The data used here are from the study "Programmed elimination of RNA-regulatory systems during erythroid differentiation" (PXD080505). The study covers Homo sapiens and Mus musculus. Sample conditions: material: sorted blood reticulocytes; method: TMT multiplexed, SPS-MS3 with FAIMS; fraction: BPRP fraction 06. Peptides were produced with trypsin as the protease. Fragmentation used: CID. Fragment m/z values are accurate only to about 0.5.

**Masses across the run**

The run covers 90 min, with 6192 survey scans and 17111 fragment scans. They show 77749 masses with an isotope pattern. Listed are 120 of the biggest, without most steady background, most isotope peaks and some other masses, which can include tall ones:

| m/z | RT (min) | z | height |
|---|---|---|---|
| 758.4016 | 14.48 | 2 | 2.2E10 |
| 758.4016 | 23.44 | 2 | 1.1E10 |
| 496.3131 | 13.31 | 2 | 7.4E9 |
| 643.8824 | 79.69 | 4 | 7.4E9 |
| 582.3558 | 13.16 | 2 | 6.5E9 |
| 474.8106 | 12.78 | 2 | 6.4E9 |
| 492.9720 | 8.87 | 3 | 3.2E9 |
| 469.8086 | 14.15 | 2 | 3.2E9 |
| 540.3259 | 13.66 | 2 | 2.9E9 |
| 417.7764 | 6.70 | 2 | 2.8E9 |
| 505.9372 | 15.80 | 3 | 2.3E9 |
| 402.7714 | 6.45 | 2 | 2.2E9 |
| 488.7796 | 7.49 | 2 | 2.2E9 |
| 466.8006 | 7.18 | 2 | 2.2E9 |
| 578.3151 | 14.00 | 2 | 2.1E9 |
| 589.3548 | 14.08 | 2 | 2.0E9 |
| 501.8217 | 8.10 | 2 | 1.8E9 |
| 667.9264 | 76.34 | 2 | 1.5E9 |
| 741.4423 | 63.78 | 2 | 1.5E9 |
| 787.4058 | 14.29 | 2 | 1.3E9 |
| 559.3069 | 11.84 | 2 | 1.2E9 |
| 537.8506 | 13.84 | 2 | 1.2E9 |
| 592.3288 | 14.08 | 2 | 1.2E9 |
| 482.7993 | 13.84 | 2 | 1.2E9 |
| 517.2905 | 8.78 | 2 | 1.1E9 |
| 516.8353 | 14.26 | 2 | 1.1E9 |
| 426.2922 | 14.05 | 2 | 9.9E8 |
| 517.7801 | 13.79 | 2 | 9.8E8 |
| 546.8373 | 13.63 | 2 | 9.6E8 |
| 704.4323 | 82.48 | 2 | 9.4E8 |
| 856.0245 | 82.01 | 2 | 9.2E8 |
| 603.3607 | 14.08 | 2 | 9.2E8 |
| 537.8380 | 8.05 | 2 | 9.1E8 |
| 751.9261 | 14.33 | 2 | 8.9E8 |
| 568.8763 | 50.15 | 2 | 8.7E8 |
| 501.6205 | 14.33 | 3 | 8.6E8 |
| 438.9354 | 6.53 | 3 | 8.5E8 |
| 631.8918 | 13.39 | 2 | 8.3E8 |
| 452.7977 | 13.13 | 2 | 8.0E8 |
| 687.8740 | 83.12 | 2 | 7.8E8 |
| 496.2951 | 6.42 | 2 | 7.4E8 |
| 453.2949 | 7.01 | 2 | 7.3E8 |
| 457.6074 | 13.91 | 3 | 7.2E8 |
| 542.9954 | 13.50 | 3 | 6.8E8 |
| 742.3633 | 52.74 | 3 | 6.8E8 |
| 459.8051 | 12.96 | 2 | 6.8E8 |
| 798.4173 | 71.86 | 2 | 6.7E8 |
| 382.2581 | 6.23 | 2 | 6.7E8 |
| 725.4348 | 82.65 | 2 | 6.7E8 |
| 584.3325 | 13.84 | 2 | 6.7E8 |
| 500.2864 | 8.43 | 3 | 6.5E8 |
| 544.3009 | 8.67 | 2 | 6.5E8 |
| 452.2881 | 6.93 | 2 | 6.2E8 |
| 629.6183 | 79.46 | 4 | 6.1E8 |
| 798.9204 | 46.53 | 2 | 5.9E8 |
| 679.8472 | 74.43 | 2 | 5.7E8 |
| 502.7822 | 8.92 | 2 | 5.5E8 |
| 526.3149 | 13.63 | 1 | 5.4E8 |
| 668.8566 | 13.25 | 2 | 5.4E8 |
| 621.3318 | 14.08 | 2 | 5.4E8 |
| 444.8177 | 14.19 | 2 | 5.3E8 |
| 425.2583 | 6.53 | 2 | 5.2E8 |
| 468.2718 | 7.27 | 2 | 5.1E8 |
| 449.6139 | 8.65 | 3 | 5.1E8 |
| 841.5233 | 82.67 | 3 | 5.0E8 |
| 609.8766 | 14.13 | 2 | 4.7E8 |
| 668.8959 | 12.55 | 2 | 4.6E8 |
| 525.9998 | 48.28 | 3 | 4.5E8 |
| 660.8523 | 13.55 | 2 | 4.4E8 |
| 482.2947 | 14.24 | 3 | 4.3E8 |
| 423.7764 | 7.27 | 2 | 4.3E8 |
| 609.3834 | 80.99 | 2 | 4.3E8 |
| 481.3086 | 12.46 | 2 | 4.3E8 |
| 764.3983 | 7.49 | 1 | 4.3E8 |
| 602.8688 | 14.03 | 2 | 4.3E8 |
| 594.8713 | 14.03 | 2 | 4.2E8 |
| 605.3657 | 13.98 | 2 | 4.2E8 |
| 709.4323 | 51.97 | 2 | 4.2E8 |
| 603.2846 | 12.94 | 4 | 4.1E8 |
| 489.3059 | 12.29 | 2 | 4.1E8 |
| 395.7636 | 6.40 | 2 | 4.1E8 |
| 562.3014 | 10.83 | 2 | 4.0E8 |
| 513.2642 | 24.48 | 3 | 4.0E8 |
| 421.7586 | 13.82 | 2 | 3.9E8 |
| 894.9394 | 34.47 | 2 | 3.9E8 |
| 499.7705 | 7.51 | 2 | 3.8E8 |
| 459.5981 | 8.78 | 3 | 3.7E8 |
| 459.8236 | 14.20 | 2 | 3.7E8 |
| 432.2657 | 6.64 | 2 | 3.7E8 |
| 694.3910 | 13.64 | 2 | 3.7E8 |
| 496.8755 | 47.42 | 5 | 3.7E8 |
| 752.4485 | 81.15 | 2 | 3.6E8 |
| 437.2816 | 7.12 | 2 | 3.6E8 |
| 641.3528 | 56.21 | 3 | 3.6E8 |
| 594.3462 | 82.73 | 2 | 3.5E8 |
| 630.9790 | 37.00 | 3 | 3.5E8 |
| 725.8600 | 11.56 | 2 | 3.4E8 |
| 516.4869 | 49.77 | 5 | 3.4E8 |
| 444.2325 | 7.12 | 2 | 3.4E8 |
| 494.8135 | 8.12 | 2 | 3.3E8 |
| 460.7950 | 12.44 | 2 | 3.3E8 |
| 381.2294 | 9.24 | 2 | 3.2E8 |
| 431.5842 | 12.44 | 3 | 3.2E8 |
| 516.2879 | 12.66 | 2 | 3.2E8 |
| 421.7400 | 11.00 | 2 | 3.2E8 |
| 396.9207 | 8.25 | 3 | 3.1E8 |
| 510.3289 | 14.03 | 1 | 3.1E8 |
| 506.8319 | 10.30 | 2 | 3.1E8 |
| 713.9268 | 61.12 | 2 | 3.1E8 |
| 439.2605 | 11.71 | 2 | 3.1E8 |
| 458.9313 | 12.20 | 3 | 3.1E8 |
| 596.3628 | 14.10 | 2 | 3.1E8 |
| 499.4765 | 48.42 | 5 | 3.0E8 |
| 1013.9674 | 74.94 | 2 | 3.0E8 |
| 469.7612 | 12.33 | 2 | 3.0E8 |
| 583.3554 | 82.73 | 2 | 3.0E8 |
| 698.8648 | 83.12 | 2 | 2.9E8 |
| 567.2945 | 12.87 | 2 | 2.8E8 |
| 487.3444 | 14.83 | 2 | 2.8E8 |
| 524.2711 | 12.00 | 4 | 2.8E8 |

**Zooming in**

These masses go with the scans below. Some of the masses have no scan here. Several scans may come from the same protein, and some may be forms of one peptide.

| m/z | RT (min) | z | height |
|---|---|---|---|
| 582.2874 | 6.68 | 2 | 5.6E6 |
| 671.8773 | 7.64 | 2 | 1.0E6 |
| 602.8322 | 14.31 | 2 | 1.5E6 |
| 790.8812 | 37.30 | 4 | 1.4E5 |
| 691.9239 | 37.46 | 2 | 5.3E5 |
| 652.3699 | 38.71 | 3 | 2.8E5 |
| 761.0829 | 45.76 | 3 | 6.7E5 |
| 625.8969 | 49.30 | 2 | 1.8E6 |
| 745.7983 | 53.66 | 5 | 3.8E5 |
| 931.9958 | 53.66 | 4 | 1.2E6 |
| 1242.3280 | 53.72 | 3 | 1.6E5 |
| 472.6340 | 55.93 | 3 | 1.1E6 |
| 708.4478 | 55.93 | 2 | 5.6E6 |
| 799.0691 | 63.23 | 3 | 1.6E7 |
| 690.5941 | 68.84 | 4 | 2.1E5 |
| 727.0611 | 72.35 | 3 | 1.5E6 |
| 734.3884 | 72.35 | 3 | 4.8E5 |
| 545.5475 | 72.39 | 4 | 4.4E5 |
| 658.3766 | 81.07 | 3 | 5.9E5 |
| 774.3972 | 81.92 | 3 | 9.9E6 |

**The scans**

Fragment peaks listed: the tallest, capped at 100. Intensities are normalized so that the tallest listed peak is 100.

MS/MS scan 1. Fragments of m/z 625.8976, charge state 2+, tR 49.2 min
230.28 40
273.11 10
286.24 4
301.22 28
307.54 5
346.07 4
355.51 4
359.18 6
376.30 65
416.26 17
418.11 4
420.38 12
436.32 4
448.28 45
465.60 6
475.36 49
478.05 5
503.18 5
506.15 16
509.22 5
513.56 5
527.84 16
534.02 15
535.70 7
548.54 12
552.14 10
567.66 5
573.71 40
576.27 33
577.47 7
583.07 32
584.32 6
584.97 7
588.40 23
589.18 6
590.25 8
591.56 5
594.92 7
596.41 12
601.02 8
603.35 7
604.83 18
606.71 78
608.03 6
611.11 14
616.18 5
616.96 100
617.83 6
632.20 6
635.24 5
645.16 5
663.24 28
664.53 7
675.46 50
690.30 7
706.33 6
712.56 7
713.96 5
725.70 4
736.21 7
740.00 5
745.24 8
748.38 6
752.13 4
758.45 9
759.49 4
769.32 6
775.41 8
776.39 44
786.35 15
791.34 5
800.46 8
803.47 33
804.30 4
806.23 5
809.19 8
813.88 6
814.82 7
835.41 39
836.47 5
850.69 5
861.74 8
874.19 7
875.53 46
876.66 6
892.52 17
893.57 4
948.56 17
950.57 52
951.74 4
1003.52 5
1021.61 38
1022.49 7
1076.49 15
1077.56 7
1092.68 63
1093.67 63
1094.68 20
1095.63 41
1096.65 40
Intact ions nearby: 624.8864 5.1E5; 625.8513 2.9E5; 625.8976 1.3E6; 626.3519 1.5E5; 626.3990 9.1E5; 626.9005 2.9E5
Ranked matches:
  [TMT6plex]-AFQSLVK[TMT6plex] (very high, 98%)
From: Deoxyribonuclease-2-alpha (Dnase2, P56542)
Assigned peaks:
m/z 376.30: y1
m/z 475.36: y2
m/z 588.40: y3
m/z 675.46: y4
m/z 803.47: y5
m/z 950.57: y6
m/z 301.22: b1
m/z 448.28: b2
m/z 576.27: b3
m/z 663.24: b4
m/z 776.39: b5
m/z 875.53: b6
m/z 758.45: b5-H2O
m/z 273.11: a1
m/z 420.38: a2
m/z 616.96: parent-H2O^2
m/z 577.47: b3 13C
m/z 804.30: y5 13C
m/z 876.66: b6 13C
m/z 951.74: y6 13C

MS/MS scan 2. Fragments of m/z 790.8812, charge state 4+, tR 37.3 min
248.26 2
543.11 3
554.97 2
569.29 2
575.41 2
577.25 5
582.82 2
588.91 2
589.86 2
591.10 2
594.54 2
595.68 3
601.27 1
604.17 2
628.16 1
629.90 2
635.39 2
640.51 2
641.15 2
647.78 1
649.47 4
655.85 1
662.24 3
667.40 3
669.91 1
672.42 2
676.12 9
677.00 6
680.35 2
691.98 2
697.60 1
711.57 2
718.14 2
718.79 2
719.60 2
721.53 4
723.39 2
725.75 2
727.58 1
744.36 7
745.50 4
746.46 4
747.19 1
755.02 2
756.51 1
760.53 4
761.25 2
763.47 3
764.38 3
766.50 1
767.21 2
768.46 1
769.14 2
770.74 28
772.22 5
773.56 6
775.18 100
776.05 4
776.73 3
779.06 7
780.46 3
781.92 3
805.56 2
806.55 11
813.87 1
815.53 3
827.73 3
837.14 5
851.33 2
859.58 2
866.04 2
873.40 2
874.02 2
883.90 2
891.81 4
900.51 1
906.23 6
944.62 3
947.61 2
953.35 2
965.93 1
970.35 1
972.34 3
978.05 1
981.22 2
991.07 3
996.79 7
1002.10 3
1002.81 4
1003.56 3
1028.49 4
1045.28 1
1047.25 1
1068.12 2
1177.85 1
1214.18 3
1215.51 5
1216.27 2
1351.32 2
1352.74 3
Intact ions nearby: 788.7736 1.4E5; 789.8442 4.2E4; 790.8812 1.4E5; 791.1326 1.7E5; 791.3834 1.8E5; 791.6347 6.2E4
Ranked matches: unassigned

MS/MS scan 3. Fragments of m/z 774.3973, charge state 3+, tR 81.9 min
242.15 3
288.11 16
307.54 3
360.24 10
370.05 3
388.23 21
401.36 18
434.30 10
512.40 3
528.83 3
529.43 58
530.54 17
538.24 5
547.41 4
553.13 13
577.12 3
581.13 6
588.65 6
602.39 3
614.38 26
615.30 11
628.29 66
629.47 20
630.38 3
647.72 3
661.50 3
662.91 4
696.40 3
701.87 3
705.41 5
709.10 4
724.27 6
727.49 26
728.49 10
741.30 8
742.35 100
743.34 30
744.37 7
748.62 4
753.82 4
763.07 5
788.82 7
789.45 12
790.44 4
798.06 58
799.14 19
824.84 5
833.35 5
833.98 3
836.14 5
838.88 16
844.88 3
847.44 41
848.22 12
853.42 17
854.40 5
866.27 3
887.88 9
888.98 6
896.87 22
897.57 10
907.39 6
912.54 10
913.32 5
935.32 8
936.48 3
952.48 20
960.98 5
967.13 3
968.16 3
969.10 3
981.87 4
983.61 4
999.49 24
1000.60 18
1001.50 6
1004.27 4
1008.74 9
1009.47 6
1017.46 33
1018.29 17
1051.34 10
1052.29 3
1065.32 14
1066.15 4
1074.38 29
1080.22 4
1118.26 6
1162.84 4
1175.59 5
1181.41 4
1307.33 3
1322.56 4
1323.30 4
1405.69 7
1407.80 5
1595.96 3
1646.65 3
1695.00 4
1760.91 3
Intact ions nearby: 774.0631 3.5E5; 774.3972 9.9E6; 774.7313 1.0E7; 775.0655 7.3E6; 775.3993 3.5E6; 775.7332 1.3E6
Ranked matches:
  [TMT6plex]-GTPEQPQC[Trioxidation]GFSNAVVQILR (high, 85%)
  something unlisted (very low, 15%)
From: Glutaredoxin-related protein 5, mitochondrial (Glrx5, Q80Y14)
Assigned peaks:
m/z 288.11: y2
m/z 401.36: y3
m/z 529.43: y4
m/z 628.29: y5
m/z 727.49: y6
m/z 912.54: y8
m/z 999.49: y9
m/z 602.39: y11^2
m/z 388.23: b2
m/z 614.38: b4
m/z 742.35: b5
m/z 1175.59: b9
m/z 1322.56: b10
m/z 705.41: b11^2
m/z 798.06: b13^2
m/z 847.44: b14^2
m/z 896.87: b15^2
m/z 960.98: b16^2
m/z 1017.46: b17^2
m/z 1074.38: b18^2
m/z 724.27: b5-H2O
m/z 887.88: b15-H2O^2
m/z 1065.32: b18-H2O^2
m/z 360.24: a2
m/z 530.54: y4 13C
m/z 615.30: b4 13C
m/z 629.47: y5 13C
m/z 728.49: y6 13C
m/z 743.34: b5 13C
m/z 1000.60: y9 13C

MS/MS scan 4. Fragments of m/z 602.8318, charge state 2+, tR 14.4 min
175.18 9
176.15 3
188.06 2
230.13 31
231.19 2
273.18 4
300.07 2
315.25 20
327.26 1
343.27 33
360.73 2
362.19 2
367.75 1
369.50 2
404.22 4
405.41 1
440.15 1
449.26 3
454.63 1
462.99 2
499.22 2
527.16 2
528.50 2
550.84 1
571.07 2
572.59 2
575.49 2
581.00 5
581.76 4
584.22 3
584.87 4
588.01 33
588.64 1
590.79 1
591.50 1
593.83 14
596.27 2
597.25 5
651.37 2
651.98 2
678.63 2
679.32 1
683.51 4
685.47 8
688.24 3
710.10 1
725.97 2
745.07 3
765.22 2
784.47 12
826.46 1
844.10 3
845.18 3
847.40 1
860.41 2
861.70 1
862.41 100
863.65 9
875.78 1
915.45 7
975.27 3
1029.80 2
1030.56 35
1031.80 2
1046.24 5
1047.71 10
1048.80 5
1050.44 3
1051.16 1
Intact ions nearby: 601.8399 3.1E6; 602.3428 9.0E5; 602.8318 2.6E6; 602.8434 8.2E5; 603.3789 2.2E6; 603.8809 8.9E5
Ranked matches:
  [TMT6plex]-LPSGTVMDR (very high, 99%)
From: Ubiquitin conjugation factor E4 B (Ube4b, Q9ES00)
Assigned peaks:
m/z 175.18: y1
m/z 862.41: y8
m/z 343.27: b1
m/z 685.47: b5
m/z 784.47: b6
m/z 915.45: b7
m/z 1030.56: b8
m/z 273.18: y2-NH3
m/z 404.22: y3-NH3
m/z 315.25: a1
m/z 593.83: parent-H2O^2
m/z 405.41: y3-NH3 13C

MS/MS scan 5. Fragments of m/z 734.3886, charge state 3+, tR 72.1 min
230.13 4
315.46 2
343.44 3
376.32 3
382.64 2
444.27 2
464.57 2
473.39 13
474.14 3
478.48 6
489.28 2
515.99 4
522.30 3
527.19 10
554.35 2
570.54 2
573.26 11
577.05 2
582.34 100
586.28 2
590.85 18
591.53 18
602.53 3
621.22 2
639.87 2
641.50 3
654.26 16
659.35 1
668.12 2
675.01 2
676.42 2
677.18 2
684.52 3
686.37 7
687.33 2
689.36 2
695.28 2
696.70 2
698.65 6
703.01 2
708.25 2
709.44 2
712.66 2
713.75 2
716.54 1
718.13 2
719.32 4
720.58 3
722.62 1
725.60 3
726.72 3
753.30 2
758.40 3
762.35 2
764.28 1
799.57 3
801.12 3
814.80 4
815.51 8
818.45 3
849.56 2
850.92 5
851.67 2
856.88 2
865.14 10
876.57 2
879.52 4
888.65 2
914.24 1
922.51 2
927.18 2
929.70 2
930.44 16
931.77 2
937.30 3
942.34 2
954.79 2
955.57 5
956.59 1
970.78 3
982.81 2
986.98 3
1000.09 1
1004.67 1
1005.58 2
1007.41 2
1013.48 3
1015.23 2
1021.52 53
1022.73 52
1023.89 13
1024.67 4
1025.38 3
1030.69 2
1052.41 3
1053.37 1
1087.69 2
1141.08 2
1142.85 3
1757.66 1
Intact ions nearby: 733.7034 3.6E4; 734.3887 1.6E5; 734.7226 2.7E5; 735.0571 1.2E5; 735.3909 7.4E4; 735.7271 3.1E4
Ranked matches: not identified

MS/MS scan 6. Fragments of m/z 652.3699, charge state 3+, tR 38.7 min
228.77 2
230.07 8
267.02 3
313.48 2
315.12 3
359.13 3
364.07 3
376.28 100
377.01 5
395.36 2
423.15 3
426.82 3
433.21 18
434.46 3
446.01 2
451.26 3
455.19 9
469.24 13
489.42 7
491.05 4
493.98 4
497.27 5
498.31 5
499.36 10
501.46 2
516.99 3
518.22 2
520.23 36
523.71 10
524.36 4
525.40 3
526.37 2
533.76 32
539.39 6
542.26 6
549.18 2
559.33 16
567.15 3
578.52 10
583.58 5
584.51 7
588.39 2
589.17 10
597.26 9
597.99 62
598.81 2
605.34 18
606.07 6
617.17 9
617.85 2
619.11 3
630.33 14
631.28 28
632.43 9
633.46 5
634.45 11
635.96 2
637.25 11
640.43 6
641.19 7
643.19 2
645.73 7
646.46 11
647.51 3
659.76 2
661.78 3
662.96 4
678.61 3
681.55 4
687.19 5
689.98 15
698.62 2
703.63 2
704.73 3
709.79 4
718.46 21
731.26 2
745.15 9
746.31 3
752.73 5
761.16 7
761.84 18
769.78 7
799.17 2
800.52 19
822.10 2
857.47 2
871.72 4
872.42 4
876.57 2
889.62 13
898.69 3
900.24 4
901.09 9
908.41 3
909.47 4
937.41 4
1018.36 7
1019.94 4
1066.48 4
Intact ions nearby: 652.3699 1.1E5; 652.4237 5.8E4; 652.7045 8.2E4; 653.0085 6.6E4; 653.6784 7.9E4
Ranked matches:
  [TMT6plex]-ITDQLHEQLQSGK[TMT6plex] (very high, 99%)
From: Coiled-coil domain-containing protein 186 (Ccdc186, Q8C9S4)
Assigned peaks:
m/z 376.28: y1
m/z 433.21: y2
m/z 520.23: y3
m/z 889.62: y6
m/z 578.52: y8^2
m/z 559.33: b3
m/z 800.52: b5
m/z 469.24: b6^2
m/z 1066.48: b7
m/z 533.76: b7^2
m/z 597.99: b8^2
m/z 718.46: b10^2
m/z 761.84: b11^2
m/z 630.33: y4-H2O
m/z 631.28: y4-NH3
m/z 689.98: y10-H2O^2
m/z 646.46: parent-H2O^3
m/z 632.43: y4-NH3 13C

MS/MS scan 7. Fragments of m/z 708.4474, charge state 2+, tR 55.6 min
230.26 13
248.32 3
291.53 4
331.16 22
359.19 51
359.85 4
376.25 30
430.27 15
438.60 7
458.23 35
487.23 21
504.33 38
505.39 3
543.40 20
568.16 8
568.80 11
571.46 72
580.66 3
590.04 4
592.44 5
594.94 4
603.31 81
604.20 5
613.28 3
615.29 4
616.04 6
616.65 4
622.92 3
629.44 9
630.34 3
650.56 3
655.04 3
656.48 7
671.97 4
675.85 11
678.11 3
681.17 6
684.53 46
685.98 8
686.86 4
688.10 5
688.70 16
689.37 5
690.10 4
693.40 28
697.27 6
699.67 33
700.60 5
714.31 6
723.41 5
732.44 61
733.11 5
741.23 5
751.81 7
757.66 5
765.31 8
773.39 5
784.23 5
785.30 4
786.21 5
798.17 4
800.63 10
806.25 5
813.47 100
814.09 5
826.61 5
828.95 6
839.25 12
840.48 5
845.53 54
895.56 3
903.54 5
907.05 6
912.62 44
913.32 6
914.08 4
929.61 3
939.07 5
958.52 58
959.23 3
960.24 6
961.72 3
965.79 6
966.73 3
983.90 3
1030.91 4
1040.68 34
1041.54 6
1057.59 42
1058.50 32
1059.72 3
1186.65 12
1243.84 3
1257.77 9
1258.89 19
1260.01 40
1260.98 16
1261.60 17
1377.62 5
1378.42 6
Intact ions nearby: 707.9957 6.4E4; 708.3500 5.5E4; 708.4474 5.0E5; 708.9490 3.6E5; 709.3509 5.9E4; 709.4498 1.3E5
Ranked matches:
  [TMT6plex]-EVLLEVQK[TMT6plex] (very high, 99%)
From: Protein kinase C and casein kinase substrate in neurons protein 2 (Pacsin2, Q9WVE8)
Assigned peaks:
m/z 376.25: y1
m/z 504.33: y2
m/z 603.31: y3
m/z 732.44: y4
m/z 845.53: y5
m/z 958.52: y6
m/z 1057.59: y7
m/z 359.19: b1
m/z 458.23: b2
m/z 571.46: b3
m/z 684.53: b4
m/z 813.47: b5
m/z 912.62: b6
m/z 1040.68: b7
m/z 487.23: y2-NH3
m/z 331.16: a1
m/z 430.27: a2
m/z 543.40: a3
m/z 699.67: parent-H2O^2
m/z 505.39: y2 13C
m/z 604.20: y3 13C
m/z 1041.54: b7 13C
m/z 1058.50: y7 13C

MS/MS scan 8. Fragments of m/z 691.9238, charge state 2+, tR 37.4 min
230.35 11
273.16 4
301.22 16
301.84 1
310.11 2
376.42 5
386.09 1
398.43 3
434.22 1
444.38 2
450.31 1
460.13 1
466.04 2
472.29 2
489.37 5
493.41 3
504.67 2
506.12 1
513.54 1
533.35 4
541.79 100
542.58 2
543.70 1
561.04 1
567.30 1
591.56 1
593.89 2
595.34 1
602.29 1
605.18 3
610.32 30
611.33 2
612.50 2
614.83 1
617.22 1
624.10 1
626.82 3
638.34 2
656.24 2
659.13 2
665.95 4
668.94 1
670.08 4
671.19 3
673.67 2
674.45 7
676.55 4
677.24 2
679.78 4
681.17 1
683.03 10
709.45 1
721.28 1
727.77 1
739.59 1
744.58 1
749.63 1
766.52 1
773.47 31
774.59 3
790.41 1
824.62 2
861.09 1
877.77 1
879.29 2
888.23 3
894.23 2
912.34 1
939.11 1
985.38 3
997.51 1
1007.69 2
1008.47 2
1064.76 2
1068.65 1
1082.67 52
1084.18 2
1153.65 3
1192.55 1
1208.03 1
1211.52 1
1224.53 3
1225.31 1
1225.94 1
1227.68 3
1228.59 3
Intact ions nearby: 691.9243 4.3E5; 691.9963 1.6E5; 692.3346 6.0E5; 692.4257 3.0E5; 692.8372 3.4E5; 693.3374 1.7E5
Ranked matches:
  [TMT6plex]-APPDVGQLK[TMT6plex] (very high, 99%)
From: Trafficking protein, kinesin binding 2 (Trak2, Q6P9N8)
Assigned peaks:
m/z 376.42: y1
m/z 489.37: y2
m/z 674.45: y4
m/z 773.47: y5
m/z 493.41: y7^2
m/z 1082.67: y8
m/z 541.79: y8^2
m/z 301.22: b1
m/z 610.32: b4
m/z 1007.69: b8
m/z 273.16: a1
m/z 683.03: parent-H2O^2
m/z 611.33: b4 13C
m/z 774.59: y5 13C

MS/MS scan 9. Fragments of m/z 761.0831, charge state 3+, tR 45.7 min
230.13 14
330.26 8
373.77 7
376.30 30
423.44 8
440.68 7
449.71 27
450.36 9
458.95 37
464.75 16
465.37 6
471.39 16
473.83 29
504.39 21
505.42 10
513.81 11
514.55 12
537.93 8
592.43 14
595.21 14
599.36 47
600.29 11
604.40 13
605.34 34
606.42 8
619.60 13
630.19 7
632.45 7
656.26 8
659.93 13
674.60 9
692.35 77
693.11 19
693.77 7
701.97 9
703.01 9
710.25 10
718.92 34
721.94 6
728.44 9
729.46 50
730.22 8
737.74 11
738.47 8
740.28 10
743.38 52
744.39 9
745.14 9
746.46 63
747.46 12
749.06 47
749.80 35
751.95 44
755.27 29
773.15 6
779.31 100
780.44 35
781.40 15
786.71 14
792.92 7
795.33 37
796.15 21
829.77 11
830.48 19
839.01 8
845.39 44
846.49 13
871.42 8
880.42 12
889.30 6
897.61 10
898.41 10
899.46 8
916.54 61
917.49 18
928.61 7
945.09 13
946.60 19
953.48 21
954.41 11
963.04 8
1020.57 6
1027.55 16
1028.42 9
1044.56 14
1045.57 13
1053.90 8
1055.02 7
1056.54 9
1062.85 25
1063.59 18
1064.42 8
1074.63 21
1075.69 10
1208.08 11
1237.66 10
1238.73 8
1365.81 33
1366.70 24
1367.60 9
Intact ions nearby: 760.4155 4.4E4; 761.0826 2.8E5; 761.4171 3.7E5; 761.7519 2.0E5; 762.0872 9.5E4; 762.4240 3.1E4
Ranked matches:
  [TMT6plex]-GAIQFVTQYQHSSTQK[TMT6plex] (very high, 99%)
From: Protein transport protein Sec23B (Sec23b, Q9D662)
Assigned peaks:
m/z 376.30: y1
m/z 504.39: y2
m/z 605.34: y3
m/z 692.35: y4
m/z 779.31: y5
m/z 916.54: y6
m/z 458.95: y6^2
m/z 1044.56: y7
m/z 718.92: y10^2
m/z 471.39: b3
m/z 599.36: b4
m/z 746.46: b5
m/z 373.77: b5^2
m/z 845.39: b6
m/z 946.60: b7
m/z 1074.63: b8
m/z 537.93: b8^2
m/z 1237.66: b9
m/z 619.60: b9^2
m/z 1365.81: b10
m/z 751.95: b11^2
m/z 795.33: b12^2
m/z 839.01: b13^2
m/z 1027.55: y7-NH3
m/z 728.44: b5-H2O
m/z 729.46: b5-NH3
m/z 928.61: b7-H2O
m/z 880.42: b14-H2O^2
m/z 330.26: a2
m/z 604.40: y8^2 or y13^3
m/z 953.48: b15^2 or y14-H2O^2
m/z 755.27: parent-H2O^3
m/z 600.29: b4 13C
m/z 606.42: y3 13C
m/z 747.46: b5 13C
m/z 780.44: y5 13C
m/z 846.49: b6 13C
m/z 917.49: y6 13C
m/z 1028.42: y7-NH3 13C
m/z 1075.69: b8 13C
m/z 1238.73: b9 13C
m/z 1366.70: b10 13C

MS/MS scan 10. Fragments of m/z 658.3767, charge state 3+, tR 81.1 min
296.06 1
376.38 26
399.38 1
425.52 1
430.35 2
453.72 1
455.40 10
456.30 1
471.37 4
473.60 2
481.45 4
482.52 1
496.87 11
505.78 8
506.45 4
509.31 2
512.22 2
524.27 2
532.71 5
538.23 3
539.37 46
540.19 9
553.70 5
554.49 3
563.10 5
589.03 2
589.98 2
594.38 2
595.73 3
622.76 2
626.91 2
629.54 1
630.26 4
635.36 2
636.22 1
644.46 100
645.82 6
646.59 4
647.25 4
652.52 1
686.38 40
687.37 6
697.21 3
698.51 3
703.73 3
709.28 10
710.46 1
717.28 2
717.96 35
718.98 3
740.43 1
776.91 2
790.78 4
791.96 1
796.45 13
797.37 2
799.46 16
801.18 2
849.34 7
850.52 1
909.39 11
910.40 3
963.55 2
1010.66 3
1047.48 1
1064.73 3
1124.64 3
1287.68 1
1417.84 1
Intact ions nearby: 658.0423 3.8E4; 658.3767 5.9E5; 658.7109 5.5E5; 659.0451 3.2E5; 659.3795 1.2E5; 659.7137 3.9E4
Ranked matches:
  [TMT6plex]-LQPEVITNYFYK[TMT6plex] (very high, 99%)
From: FAST kinase domain-containing protein 5, mitochondrial (Fastkd5, Q7TMV3)
Assigned peaks:
m/z 376.38: y1
m/z 539.37: y2
m/z 686.38: y3
m/z 849.34: y4
m/z 963.55: y5
m/z 1064.73: y6
m/z 532.71: y6^2
m/z 471.37: b2
m/z 697.21: b4
m/z 796.45: b5
m/z 909.39: b6
m/z 455.40: b6^2
m/z 1010.66: b7
m/z 505.78: b7^2
m/z 1124.64: b8
m/z 563.10: b8^2
m/z 1287.68: b9
m/z 644.46: b9^2
m/z 717.96: b10^2
m/z 799.46: b11^2
m/z 496.87: b7-H2O^2
m/z 635.36: b9-H2O^2
m/z 709.28: b10-H2O^2 or b10-NH3^2
m/z 540.19: y2 13C
m/z 687.37: y3 13C
m/z 797.37: b5 13C
m/z 850.52: y4 13C
m/z 910.40: b6 13C

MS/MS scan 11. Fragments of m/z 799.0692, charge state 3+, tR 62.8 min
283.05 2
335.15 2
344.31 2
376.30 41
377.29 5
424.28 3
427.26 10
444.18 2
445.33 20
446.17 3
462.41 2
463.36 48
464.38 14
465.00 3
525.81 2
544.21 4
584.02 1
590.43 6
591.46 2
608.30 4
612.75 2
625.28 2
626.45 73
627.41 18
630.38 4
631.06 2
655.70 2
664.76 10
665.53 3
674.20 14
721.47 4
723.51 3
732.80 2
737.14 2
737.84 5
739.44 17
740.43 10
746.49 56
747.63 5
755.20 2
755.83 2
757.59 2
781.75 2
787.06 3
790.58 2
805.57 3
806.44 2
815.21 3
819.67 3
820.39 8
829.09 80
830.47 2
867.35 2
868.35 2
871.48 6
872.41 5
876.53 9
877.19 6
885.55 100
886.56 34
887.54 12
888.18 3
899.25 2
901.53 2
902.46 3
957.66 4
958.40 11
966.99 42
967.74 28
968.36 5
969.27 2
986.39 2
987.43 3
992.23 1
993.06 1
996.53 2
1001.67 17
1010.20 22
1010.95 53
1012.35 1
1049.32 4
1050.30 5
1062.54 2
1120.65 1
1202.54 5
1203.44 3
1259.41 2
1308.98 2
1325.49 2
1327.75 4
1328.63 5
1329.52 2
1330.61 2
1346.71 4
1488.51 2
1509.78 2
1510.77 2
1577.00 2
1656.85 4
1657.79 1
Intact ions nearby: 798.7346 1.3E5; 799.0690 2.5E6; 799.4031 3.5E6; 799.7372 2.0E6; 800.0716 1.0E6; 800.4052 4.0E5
Ranked matches:
  [TMT6plex]-NTPPTMDTDGSYFLYSK[TMT6plex] (very high, 99%)
Assigned peaks:
m/z 376.30: y1
m/z 463.36: y2
m/z 626.45: y3
m/z 739.44: y4
m/z 886.56: y5
m/z 344.31: b1
m/z 445.33: b2
m/z 871.48: b6
m/z 986.39: b7
m/z 544.21: b8^2
m/z 1202.54: b9
m/z 630.38: b10^2
m/z 1346.71: b11
m/z 674.20: b11^2
m/z 1509.78: b12
m/z 1656.85: b13
m/z 829.09: b13^2
m/z 885.55: b14^2
m/z 966.99: b15^2
m/z 1010.95: b16^2
m/z 608.30: y3-H2O
m/z 721.47: y4-H2O
m/z 427.26: b2-H2O
m/z 723.51: b5-NH3
m/z 1328.63: b11-H2O
m/z 664.76: b11-H2O^2
m/z 746.49: b12-H2O^2
m/z 876.53: b14-H2O^2
m/z 1001.67: b16-H2O^2
m/z 377.29: y1 13C
m/z 446.17: b2 13C
m/z 464.38: y2 13C
m/z 627.41: y3 13C
m/z 887.54: y5 13C
m/z 1203.44: b9 13C
m/z 1329.52: b11-H2O 13C
m/z 1510.77: b12 13C
m/z 1657.79: b13 13C

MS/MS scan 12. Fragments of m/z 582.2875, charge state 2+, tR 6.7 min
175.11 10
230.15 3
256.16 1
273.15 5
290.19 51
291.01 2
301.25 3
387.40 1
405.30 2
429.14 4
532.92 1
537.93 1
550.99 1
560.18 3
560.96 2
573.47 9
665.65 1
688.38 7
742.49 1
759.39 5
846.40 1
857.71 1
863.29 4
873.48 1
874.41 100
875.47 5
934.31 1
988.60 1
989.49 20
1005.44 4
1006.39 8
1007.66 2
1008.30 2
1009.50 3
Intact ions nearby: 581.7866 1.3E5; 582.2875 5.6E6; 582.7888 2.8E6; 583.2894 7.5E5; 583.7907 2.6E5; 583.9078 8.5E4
Ranked matches:
  [TMT6plex]-AQMQADDR (very high, 99%)
From: Ubiquitin conjugation factor E4 B (Ube4b, Q9ES00)
Assigned peaks:
m/z 175.11: y1
m/z 290.19: y2
m/z 863.29: y7
m/z 301.25: b1
m/z 429.14: b2
m/z 560.18: b3
m/z 688.38: b4
m/z 759.39: b5
m/z 874.41: b6
m/z 989.49: b7
m/z 573.47: parent-H2O^2
m/z 875.47: b6 13C

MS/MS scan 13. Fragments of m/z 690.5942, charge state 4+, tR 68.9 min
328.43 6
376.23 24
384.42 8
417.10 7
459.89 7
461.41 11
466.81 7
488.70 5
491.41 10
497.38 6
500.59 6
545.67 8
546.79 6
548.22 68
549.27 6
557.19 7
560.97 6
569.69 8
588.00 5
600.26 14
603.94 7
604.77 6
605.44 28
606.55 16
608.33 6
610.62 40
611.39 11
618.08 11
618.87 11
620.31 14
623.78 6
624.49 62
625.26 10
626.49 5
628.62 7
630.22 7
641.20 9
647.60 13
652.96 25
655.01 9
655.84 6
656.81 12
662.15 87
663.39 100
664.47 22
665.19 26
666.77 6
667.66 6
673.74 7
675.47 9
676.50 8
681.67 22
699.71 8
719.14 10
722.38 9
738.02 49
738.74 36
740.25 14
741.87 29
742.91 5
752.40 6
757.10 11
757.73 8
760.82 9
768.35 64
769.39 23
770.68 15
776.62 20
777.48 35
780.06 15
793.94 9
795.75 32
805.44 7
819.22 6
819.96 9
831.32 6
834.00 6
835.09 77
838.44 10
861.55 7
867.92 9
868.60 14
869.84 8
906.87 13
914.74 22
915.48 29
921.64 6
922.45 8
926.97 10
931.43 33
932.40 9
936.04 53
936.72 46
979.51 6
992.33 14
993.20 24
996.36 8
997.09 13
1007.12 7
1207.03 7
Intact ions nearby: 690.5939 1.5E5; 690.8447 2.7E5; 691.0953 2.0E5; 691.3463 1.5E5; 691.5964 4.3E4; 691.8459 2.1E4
Ranked matches:
  [TMT6plex]-IVYYYC[Carbamidomethyl]DADGHFHLIDGDK[TMT6plex] (very high, 99%)
From: Phosphoacetylglucosamine mutase (Pgm3, Q9CYR6)
Assigned peaks:
m/z 376.23: y1
m/z 548.22: y3
m/z 663.39: y4
m/z 741.87: y11^2
m/z 777.48: y12^2
m/z 835.09: y13^2
m/z 610.62: y14^3
m/z 996.36: y15^2
m/z 605.44: b3
m/z 768.35: b4
m/z 931.43: b5
m/z 793.94: b11^2
m/z 936.04: b13^2
m/z 624.49: b13^3
m/z 992.33: b14^2
m/z 662.15: b14^3
m/z 738.02: b16^3
m/z 926.97: b13-H2O^2
m/z 549.27: y3 13C
m/z 664.47: y4 13C
m/z 769.39: b4 13C
m/z 932.40: b5 13C

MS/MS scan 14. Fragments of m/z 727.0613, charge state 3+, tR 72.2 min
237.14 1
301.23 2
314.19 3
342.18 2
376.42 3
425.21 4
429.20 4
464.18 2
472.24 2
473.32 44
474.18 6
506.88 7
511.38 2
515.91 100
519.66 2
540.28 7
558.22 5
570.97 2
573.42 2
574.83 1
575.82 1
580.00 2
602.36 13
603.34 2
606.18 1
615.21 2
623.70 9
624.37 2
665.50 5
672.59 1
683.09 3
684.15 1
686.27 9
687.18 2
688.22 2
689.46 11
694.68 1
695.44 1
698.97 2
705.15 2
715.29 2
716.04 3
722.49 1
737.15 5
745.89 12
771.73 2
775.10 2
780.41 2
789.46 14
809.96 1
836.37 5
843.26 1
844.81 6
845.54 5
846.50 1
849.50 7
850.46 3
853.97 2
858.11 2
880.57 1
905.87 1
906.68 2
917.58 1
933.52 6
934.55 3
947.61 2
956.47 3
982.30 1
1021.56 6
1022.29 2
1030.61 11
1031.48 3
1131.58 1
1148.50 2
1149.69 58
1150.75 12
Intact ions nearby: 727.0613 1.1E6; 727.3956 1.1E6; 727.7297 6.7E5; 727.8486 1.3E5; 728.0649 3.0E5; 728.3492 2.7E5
Ranked matches:
  [TMT6plex]-LTELYGDQPPFSEPK[TMT6plex] (very high, 99%)
From: Ubiquitin conjugation factor E4 B (Ube4b, Q9ES00)
Assigned peaks:
m/z 376.42: y1
m/z 473.32: y2
m/z 602.36: y3
m/z 689.46: y4
m/z 836.37: y5
m/z 933.52: y6
m/z 1030.61: y7
m/z 515.91: y7^2
m/z 686.27: b4
m/z 849.50: b5
m/z 1021.56: b7
m/z 511.38: b7^2
m/z 1149.69: b8
m/z 623.70: b9^2
m/z 745.89: b11^2
m/z 789.46: b12^2
m/z 853.97: b13^2
m/z 506.88: y7-H2O^2
m/z 570.97: y8-H2O^2
m/z 780.41: b12-H2O^2
m/z 474.18: y2 13C
m/z 603.34: y3 13C
m/z 687.18: b4 13C
m/z 850.46: b5 13C
m/z 934.55: y6 13C
m/z 1031.48: y7 13C
m/z 1150.75: b8 13C

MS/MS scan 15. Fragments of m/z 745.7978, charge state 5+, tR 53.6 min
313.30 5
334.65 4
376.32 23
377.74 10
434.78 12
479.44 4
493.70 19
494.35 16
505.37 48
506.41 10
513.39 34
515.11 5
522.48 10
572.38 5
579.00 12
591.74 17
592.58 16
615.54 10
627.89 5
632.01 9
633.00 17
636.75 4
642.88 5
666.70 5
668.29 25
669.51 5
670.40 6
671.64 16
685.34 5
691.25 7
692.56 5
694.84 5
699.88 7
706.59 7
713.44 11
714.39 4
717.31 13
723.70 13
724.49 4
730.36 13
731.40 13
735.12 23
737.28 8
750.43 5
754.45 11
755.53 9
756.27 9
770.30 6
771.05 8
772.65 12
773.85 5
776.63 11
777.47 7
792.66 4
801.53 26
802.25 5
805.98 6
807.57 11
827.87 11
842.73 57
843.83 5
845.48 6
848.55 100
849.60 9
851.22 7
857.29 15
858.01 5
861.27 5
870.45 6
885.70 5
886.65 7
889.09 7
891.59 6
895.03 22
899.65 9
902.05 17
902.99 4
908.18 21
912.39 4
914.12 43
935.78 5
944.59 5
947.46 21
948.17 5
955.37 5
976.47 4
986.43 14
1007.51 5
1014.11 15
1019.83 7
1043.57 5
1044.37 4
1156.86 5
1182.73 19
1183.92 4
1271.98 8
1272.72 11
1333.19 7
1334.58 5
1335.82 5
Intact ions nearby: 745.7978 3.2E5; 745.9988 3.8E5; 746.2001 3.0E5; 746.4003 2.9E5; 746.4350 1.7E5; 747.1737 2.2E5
Ranked matches:
  [TMT6plex]-AVDGVTLTGINQTGDQSGQNK[TMT6plex]PGSVSSYEK[TMT6plex] (very high, 99%)
From: a variant or close relative of Protein kinase C and casein kinase substrate in neurons protein 2 (Pacsin2, Q9WVE8)
Assigned peaks:
m/z 376.32: y1
m/z 505.37: y2
m/z 668.29: y3
m/z 842.73: y5
m/z 1182.73: y9
m/z 776.63: y18^3
m/z 857.29: y20^3
m/z 895.03: y21^3
m/z 914.12: y22^3
m/z 572.38: b4
m/z 772.65: b6
m/z 885.70: b7
m/z 986.43: b8
m/z 1043.57: b9
m/z 1156.86: b10
m/z 754.45: b6-H2O
m/z 506.41: y2 13C
m/z 843.83: y5 13C
m/z 1183.92: y9 13C

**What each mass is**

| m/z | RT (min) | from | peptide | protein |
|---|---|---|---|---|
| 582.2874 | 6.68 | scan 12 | [TMT6plex]-AQMQADDR | Ube4b |
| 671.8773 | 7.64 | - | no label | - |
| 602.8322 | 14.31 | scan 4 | [TMT6plex]-LPSGTVMDR | Ube4b |
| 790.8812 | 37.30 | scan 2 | no label | - |
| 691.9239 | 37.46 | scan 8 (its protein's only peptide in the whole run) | [TMT6plex]-APPDVGQLK[TMT6plex] | Trak2 (rests on one peptide) |
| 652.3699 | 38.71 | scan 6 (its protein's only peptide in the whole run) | [TMT6plex]-ITDQLHEQLQSGK[TMT6plex] | Ccdc186 (rests on one peptide) |
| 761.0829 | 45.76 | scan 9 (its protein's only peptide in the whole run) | [TMT6plex]-GAIQFVTQYQHSSTQK[TMT6plex] | Sec23b (rests on one peptide) |
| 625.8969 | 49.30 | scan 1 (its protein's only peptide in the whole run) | [TMT6plex]-AFQSLVK[TMT6plex] | Dnase2 (rests on one peptide) |
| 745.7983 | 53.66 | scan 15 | [TMT6plex]-AVDGVTLTGINQTGDQSGQNK[TMT6plex]PGSVSSYEK[TMT6plex] | a variant or close relative of Pacsin2 |
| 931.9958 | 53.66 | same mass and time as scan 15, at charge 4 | [TMT6plex]-AVDGVTLTGINQTGDQSGQNK[TMT6plex]PGSVSSYEK[TMT6plex] | a variant or close relative of Pacsin2 |
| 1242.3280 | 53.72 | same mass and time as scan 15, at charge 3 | [TMT6plex]-AVDGVTLTGINQTGDQSGQNK[TMT6plex]PGSVSSYEK[TMT6plex] | a variant or close relative of Pacsin2 |
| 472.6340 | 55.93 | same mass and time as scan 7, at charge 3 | [TMT6plex]-EVLLEVQK[TMT6plex] | Pacsin2 |
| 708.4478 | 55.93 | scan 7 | [TMT6plex]-EVLLEVQK[TMT6plex] | Pacsin2 |
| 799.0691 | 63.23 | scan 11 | [TMT6plex]-NTPPTMDTDGSYFLYSK[TMT6plex] | - |
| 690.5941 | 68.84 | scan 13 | [TMT6plex]-IVYYYC[Carbamidomethyl]DADGHFHLIDGDK[TMT6plex] | Pgm3 |
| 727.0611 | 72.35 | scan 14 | [TMT6plex]-LTELYGDQPPFSEPK[TMT6plex] | Ube4b |
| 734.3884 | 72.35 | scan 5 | no label | - |
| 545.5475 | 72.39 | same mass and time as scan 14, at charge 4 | [TMT6plex]-LTELYGDQPPFSEPK[TMT6plex] | Ube4b |
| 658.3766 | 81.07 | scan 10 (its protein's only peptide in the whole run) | [TMT6plex]-LQPEVITNYFYK[TMT6plex] | Fastkd5 (rests on one peptide) |
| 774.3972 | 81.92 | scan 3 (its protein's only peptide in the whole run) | [TMT6plex]-GTPEQPQC[Trioxidation]GFSNAVVQILR | Glrx5 (rests on one peptide) |

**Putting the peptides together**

- Scans 4, 12 and 14: 3 peptides of Ubiquitin conjugation factor E4 B (Ube4b, Q9ES00). These scans cover residues 543-550, 609-623 and 1118-1126 of its 1173 residues.
- Scans 7 and 15: 2 peptides of Protein kinase C and casein kinase substrate in neurons protein 2 (Pacsin2, Q9WVE8) or of its close relatives.